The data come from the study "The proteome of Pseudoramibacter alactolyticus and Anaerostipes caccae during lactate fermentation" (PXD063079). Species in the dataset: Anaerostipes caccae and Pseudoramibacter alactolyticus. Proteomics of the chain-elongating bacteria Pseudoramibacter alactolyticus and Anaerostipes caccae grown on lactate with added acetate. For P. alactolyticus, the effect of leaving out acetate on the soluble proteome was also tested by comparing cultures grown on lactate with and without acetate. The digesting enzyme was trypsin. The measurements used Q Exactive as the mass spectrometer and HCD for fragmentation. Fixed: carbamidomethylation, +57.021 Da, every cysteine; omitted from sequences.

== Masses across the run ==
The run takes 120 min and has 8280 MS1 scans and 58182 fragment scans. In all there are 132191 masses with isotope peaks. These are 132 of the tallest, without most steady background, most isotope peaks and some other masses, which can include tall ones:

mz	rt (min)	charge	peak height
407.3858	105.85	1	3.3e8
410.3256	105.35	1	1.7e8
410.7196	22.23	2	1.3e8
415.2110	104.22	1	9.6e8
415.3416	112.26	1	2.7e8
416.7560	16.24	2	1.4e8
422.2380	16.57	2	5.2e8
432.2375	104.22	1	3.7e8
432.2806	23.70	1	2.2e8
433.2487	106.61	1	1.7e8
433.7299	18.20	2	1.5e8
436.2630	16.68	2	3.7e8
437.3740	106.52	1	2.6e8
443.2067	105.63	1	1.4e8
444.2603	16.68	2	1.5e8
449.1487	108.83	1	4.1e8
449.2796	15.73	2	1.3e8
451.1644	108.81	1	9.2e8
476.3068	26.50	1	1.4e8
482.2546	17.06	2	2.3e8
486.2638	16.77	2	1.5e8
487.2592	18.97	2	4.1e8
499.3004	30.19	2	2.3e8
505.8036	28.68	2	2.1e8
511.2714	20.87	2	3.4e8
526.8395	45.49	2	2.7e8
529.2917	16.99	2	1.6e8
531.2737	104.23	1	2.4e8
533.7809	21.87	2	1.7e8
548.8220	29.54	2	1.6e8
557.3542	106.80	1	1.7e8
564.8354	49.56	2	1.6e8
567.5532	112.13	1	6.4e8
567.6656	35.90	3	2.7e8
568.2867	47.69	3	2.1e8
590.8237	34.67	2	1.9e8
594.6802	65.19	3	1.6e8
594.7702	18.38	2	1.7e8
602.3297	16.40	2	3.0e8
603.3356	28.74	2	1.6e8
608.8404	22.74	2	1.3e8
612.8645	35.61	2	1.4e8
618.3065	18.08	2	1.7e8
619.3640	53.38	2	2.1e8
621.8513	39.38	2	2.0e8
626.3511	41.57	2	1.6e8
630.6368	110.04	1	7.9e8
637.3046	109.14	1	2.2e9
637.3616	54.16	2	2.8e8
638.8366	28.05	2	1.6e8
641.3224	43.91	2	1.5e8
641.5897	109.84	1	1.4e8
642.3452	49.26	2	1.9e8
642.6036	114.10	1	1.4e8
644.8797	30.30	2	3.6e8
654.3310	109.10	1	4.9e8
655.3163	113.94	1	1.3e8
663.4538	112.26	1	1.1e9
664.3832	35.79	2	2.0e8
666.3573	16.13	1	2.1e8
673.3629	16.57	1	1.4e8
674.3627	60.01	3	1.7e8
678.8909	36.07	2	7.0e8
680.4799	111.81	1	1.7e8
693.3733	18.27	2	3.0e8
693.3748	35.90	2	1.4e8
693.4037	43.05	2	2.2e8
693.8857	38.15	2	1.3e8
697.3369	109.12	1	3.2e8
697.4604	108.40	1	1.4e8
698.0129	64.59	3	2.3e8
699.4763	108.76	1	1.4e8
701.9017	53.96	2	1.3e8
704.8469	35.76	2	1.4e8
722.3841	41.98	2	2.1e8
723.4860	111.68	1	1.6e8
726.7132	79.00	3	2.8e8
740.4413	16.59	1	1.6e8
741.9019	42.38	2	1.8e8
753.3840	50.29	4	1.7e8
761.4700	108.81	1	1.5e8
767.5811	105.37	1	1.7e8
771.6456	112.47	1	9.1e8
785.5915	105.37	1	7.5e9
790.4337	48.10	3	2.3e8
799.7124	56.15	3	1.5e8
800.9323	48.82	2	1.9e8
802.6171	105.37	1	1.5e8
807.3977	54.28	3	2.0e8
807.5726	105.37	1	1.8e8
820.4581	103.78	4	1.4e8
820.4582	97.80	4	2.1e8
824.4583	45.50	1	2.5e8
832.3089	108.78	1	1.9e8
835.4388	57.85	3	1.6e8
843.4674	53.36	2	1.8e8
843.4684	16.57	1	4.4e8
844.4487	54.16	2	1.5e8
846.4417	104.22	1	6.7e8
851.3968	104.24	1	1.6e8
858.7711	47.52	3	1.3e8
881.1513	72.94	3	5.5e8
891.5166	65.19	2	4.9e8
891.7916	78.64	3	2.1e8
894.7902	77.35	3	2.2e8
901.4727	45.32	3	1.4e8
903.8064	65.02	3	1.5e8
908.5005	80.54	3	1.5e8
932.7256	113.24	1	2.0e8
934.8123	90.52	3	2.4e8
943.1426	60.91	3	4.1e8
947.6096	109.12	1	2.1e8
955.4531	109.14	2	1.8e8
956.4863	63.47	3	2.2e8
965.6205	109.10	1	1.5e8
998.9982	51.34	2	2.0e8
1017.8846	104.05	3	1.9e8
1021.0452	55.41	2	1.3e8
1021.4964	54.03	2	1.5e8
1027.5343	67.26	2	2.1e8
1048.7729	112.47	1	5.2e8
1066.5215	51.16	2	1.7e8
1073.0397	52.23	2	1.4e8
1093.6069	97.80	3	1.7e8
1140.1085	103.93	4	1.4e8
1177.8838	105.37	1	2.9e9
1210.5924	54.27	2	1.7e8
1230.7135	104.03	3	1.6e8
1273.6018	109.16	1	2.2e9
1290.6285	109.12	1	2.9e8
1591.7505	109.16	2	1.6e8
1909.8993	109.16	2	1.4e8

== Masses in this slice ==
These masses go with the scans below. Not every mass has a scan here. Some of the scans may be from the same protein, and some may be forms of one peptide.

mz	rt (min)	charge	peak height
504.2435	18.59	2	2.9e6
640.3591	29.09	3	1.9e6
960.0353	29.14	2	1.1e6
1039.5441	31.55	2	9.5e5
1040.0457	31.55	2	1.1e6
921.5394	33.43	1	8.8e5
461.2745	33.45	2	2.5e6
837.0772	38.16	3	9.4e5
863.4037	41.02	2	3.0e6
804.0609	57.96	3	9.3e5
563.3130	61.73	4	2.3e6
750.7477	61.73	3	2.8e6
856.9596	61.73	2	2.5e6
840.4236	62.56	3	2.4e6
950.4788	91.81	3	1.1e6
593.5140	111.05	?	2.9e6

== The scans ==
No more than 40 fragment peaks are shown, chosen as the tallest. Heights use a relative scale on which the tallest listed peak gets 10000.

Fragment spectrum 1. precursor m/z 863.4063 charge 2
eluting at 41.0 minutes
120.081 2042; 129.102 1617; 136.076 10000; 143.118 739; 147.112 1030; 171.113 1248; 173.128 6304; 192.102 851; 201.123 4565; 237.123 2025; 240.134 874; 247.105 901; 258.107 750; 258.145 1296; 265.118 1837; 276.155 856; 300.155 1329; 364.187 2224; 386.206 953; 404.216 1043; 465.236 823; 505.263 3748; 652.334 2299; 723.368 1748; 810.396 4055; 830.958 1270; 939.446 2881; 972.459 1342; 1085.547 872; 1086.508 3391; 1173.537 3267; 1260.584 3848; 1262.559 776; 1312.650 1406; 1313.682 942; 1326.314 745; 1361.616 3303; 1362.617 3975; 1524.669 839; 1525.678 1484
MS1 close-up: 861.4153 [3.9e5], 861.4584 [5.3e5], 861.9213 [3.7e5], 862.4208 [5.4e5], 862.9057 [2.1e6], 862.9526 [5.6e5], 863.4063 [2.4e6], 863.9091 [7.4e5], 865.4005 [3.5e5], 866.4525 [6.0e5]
Fragment matches:
- y1, 147.112
- y2, 276.155
- y3, 404.216
- y4, 505.263
- y5, 652.334
- y6, 723.368
- y7, 810.396
- y8, 939.446
- y9, 1086.508
- y10, 1173.537
- y11, 1260.584
- y12, 1361.616
- y13, 1524.669
- b2, 201.123
- b3, 364.187
- b4, 465.236
- y1-H2O, 129.102
- y2-H2O, 258.145
- y3-H2O, 386.206
- a2, 173.128
- YT-CO internal, 237.123
- YT-H2O internal, 247.105
- QE internal, 258.107
- YT internal, 265.118
- immonium F, 120.081
- immonium Y, 136.076
- y12+i, 1362.617
- y13+i, 1525.678
Top candidate: SLYTSSFESAFTQEK isolated at M+1
P(correct): 99%
Also possible: none

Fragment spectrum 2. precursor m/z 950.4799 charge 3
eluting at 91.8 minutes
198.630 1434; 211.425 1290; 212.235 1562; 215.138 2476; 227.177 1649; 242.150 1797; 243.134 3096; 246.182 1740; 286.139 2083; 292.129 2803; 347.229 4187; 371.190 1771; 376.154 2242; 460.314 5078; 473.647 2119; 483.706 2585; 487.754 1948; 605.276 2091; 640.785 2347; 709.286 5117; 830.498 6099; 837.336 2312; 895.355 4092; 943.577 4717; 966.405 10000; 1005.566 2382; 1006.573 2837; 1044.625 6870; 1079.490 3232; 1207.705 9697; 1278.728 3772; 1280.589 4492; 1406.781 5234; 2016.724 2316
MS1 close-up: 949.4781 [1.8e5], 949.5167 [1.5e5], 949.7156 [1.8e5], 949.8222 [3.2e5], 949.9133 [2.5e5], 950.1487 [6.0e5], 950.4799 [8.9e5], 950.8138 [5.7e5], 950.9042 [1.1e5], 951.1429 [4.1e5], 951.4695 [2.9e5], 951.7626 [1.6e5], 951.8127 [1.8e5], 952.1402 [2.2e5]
Fragment matches:
- y2, 246.182
- y3, 347.229
- y4, 460.314
- y7, 830.498
- y8, 943.577
- y9, 1044.625
- y10, 1207.705
- AYG internal, 292.129
- LQE internal, 371.190
Top candidate: FGEMEVWALEAYGASYTLQEILTVK isolated at M+1
P(correct): 90%
Also possible: none

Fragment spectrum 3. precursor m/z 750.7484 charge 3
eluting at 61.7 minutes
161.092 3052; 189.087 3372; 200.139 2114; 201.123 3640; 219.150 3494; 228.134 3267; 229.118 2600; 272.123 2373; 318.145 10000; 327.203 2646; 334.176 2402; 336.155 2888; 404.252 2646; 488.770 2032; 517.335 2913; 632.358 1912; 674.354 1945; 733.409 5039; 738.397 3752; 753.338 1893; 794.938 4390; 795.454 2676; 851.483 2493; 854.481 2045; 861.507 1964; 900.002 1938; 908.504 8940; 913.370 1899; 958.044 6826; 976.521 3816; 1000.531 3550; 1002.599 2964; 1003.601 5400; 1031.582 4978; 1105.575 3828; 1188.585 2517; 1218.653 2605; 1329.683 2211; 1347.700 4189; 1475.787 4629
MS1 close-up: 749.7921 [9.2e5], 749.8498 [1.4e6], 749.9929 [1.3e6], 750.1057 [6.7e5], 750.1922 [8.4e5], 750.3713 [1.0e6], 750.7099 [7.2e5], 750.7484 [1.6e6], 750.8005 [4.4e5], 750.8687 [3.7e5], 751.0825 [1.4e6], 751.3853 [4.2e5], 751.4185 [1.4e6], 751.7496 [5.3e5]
Fragment matches:
- y4, 404.252
- y5, 517.335
- y6, 632.358
- y7, 733.409
- y8, 861.507
- y9, 976.521
- y9^2, 488.770
- y10, 1105.575
- y11, 1218.653
- y12, 1347.700
- y12^2, 674.354
- y13, 1475.787
- y13^2, 738.397
- y14^2, 794.938
- y15^2, 851.483
- y16^2, 908.504
- y17^2, 958.044
- y18^2, 1031.582
- b2, 189.087
- b3, 336.155
- y12-H2O, 1329.683
- y16-NH3^2, 900.002
- b3-H2O, 318.145
- a2, 161.092
- NL-CO internal, 200.139
- IS internal, 201.123
- NL internal, 228.134
- DI internal, 229.118
- VNL internal, 327.203
Top candidate: STFVNLIKELEDKTDISGIK
P(correct): 99%
Also possible: none

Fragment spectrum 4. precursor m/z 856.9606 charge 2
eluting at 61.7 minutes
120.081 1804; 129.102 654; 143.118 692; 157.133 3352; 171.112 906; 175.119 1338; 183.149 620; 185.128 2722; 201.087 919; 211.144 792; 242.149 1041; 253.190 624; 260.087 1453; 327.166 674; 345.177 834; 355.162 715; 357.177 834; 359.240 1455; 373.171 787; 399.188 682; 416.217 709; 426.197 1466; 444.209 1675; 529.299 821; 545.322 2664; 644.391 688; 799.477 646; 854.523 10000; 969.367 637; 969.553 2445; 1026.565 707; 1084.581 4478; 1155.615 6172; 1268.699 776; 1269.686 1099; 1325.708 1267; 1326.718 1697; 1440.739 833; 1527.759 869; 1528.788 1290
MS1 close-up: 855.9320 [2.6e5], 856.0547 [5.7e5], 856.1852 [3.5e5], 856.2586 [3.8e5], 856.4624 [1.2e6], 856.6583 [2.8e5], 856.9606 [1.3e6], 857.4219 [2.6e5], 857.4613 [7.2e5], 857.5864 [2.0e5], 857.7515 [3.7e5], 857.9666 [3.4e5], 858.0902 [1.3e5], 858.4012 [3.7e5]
Fragment matches:
- y1, 175.119
- y3, 359.240
- y4, 545.322
- y5, 644.391
- y7, 854.523
- y8, 969.553
- y9, 1084.581
- y10, 1155.615
- y11, 1268.699
- y12, 1325.708
- y13, 1440.739
- b2, 185.128
- b5, 444.209
- b5-H2O, 426.197
- a2, 157.133
- a5, 416.217
- GL-CO internal, 143.118
- GL internal, 171.112
- PL-CO internal, 183.149
- PL internal, 211.144
- GLA internal, 242.149
- SDG internal, 260.087
- DGLA internal, 357.177
- LSDG internal, 373.171
- y12+i, 1326.718
Top candidate: ALSDGLADDPLVWALR isolated at M+1
P(correct): 99%
Also possible: none

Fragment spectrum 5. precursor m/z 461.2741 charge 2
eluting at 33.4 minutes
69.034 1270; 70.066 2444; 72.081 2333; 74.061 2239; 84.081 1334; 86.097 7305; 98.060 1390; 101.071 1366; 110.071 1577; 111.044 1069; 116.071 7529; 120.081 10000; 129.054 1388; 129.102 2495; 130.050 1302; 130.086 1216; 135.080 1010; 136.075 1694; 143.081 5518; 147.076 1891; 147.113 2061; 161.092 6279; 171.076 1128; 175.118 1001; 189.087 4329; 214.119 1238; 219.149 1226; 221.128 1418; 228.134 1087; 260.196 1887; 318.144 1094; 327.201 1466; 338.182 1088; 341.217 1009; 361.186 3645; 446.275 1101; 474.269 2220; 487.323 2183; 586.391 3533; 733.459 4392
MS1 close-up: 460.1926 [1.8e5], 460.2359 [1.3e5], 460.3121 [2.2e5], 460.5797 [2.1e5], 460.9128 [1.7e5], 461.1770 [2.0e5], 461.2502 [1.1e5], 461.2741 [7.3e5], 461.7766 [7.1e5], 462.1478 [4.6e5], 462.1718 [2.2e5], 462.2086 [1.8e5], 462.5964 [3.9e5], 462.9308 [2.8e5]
Fragment matches:
- y1, 147.113
- y2, 260.196
- y4, 487.323
- y5, 586.391
- y6, 733.459
- b2, 189.087
- y1-H2O, 129.102
- y1-NH3, 130.086
- b2-H2O, 171.076
- b3-H2O, 318.144
- a2, 161.092
- VN internal, 214.119
- NL internal, 228.134
- VNL internal, 327.201
- NLI internal, 341.217
- FVN internal, 361.186
- FVNL internal, 474.269
- immonium V, 72.081
- immonium T, 74.061
- immonium K-NH3, 84.081
- immonium L/I, 86.097
- immonium F, 120.081
Top candidate: STFVNLIK
P(correct): 99%
Also possible: none

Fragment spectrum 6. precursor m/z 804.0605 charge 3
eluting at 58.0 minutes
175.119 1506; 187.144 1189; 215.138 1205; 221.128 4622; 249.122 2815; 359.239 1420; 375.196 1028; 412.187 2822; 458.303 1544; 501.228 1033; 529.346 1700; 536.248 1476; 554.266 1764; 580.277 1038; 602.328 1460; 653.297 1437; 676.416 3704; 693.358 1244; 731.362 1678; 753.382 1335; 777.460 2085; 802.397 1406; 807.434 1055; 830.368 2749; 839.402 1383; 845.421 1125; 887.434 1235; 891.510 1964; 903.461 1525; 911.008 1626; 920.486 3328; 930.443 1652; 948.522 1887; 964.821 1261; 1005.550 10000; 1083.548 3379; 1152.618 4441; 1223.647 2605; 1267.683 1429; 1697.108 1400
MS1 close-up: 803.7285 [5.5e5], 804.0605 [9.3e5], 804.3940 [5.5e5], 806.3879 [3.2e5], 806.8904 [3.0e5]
Fragment matches:
- y1, 175.119
- y3, 359.239
- y4, 458.303
- y5, 529.346
- y6, 676.416
- y7, 777.460
- y8, 891.510
- y9, 948.522
- y10, 1005.550
- y11, 1152.618
- y12, 1223.647
- b2, 249.122
- b3, 412.187
- b5, 554.266
- b5-H2O, 536.248
- a2, 221.128
Top candidate: TFYAAAFGDGGQAFGGNTFAVALR isolated at M+1
P(correct): 99%
Also possible: none

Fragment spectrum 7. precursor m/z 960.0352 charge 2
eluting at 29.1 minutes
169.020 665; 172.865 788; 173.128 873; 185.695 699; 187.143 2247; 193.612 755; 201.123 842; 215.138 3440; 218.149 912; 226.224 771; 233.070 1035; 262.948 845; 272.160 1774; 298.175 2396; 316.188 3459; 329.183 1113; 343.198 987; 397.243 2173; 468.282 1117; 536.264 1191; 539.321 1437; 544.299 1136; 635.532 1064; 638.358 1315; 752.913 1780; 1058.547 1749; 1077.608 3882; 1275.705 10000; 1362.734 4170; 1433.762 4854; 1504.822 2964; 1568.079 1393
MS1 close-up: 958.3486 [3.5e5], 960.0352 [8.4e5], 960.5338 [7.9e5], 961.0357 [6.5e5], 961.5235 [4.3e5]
Fragment matches:
- y2, 218.149
- y10, 1077.608
- y12, 1275.705
- y12^2, 638.358
- y13, 1362.734
- y14, 1433.762
- y15, 1504.822
- y15^2, 752.913
- b2, 215.138
- b3, 316.188
- y2-NH3, 201.123
- y3-NH3, 329.183
- b3-H2O, 298.175
- b4-H2O, 397.243
- b5-H2O, 468.282
- b6-H2O, 539.321
- b11-H2O, 1058.547
- a2, 187.143
- TVA internal, 272.160
- TVAA internal, 343.198
Top candidate: TITVAASPTPHAEILAQAK
P(correct): 90%
Also possible: none

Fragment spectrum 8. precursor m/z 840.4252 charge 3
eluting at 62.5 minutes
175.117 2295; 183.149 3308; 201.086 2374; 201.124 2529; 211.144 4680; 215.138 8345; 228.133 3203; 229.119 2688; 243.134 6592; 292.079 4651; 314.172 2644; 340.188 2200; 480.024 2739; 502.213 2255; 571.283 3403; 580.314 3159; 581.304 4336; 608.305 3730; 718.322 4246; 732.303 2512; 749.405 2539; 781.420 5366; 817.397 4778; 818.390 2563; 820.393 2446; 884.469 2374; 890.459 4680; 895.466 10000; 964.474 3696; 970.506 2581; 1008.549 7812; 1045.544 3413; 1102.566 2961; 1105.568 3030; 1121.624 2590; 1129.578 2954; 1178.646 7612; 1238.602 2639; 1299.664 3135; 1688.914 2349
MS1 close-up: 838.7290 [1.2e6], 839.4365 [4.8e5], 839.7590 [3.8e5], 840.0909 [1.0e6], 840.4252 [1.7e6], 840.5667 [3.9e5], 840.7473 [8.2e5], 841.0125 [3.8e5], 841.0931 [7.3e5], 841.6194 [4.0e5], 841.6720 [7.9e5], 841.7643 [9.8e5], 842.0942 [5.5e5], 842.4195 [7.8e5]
Fragment matches:
- y1, 175.117
- y5, 581.304
- y7, 781.420
- y8, 895.466
- y9, 1008.549
- y10, 1121.624
- y11, 1178.646
- y16, 1688.914
- b2, 292.079
- b4, 502.213
- b6, 732.303
- y17-H2O^2, 884.469
- PIE internal, 340.188
- PEGPNI internal, 608.305
Top candidate: MCPIETPEGPNIGLINSLATYAR isolated at M+2
P(correct): 98%
Also possible: none

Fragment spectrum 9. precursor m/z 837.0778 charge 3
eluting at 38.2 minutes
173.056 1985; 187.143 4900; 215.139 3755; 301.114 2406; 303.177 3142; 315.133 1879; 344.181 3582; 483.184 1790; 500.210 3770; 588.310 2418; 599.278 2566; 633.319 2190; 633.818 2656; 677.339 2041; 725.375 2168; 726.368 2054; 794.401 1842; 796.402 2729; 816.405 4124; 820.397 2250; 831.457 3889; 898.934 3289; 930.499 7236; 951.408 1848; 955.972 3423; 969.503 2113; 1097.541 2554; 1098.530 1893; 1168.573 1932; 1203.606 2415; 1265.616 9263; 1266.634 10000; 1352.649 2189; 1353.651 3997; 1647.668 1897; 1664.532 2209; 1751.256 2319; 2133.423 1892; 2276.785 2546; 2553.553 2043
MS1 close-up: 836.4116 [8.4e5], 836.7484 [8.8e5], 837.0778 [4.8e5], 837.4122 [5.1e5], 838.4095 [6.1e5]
Fragment matches:
- y3, 303.177
- y6, 588.310
- y7, 725.375
- y8, 796.402
- y11, 1097.541
- y12, 1168.573
- y13, 1265.616
- y13^2, 633.319
- y14, 1352.649
- b2, 173.056
- b3, 301.114
- b5, 500.210
- b6, 599.278
- b5-NH3, 483.184
- y13^2+i, 633.818
- y14+i, 1353.651
Top candidate: DGQQAVISAGDLSPAETAAHGLDAGR isolated at M+2
P(correct): 90%
Also possible: none

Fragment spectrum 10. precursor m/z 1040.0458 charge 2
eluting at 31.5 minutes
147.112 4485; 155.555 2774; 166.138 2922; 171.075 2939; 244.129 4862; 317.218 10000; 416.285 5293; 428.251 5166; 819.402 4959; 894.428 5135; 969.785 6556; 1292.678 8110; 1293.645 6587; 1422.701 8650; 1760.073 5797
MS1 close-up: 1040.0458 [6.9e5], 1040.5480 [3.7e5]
Fragment matches:
- y1, 147.112
- y3, 317.218
- y4, 416.285
- y13, 1292.678
- b2, 244.129
- b4, 428.251
Top candidate: KDALTQEGSSSPYANIVAVK isolated at M+1
P(correct): 90%
Also possible: none

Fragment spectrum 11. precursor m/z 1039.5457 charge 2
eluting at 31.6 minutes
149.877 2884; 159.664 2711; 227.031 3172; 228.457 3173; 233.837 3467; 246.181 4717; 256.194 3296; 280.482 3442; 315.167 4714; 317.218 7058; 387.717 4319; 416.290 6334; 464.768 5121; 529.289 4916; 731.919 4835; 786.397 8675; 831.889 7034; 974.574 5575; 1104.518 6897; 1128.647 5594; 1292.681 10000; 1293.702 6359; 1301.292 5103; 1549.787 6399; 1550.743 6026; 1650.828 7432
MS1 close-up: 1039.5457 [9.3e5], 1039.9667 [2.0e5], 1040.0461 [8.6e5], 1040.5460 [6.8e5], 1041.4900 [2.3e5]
Fragment matches:
- y2, 246.181
- y3, 317.218
- y4, 416.290
- y9, 974.574
- y13, 1292.681
- y15, 1549.787
- y16, 1650.828
- b3, 315.167
- b5, 529.289
- b7, 786.397
- b11, 1104.518
- b16^2, 831.889
Top candidate: KDALTQEGSSSPYANIVAVK
P(correct): 90%
Also possible: none

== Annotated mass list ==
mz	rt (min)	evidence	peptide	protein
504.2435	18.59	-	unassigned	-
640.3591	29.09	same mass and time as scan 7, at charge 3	TITVAASPTPHAEILAQAK	NLPA lipoprotein (E6MJ70)
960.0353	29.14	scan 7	TITVAASPTPHAEILAQAK	NLPA lipoprotein (E6MJ70)
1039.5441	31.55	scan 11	KDALTQEGSSSPYANIVAVK	NLPA lipoprotein (E6MJ70)
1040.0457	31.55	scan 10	KDALTQEGSSSPYANIVAVK isolated at M+1	NLPA lipoprotein (E6MJ70)
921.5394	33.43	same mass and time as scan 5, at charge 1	STFVNLIK	DUF4854 domain-containing protein (E6MFJ8)
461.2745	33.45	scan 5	STFVNLIK	DUF4854 domain-containing protein (E6MFJ8)
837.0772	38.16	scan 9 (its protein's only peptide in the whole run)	DGQQAVISAGDLSPAETAAHGLDAGR isolated at M+2	Uncharacterized protein (E6MDW8) (rests on one peptide)
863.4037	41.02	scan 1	SLYTSSFESAFTQEK isolated at M+1	DUF4854 domain-containing protein (E6MFJ8)
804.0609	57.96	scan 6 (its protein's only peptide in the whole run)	TFYAAAFGDGGQAFGGNTFAVALR isolated at M+1	Uncharacterized protein (E6MDW8) (rests on one peptide)
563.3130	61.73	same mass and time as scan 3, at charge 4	STFVNLIKELEDKTDISGIK	DUF4854 domain-containing protein (E6MFJ8)
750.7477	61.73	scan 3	STFVNLIKELEDKTDISGIK	DUF4854 domain-containing protein (E6MFJ8)
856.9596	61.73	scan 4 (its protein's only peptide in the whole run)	ALSDGLADDPLVWALR isolated at M+1	Uncharacterized protein (E6MDW8) (rests on one peptide)
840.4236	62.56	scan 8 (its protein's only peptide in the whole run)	MCPIETPEGPNIGLINSLATYAR isolated at M+2	rpoB (rests on one peptide)
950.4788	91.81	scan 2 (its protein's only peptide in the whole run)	FGEMEVWALEAYGASYTLQEILTVK isolated at M+1	rpoB (rests on one peptide)
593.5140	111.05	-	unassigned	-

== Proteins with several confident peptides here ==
- Scans 1, 3 and 5: 3 peptides of DUF4854 domain-containing protein (HMP0721_0781, E6MFJ8). These scans cover residues 78-112 of its 137 residues.
- Scans 2 and 8: 2 peptides of DNA-directed RNA polymerase subunit beta (rpoB, B0MHE5, Anaerostipes caccae). These scans cover residues 572-594 and 1169-1193 of its 1300 residues.
- Scans 4, 6 and 9: 3 peptides of Uncharacterized protein (HMP0721_0201, E6MDW8). These scans cover residues 19-44 and 121-160 of its 160 residues.
- Scans 7, 10 and 11: 2 peptides of NLPA lipoprotein (HMP0721_2055, E6MJ70). These scans cover residues 117-136 and 193-211 of its 288 residues.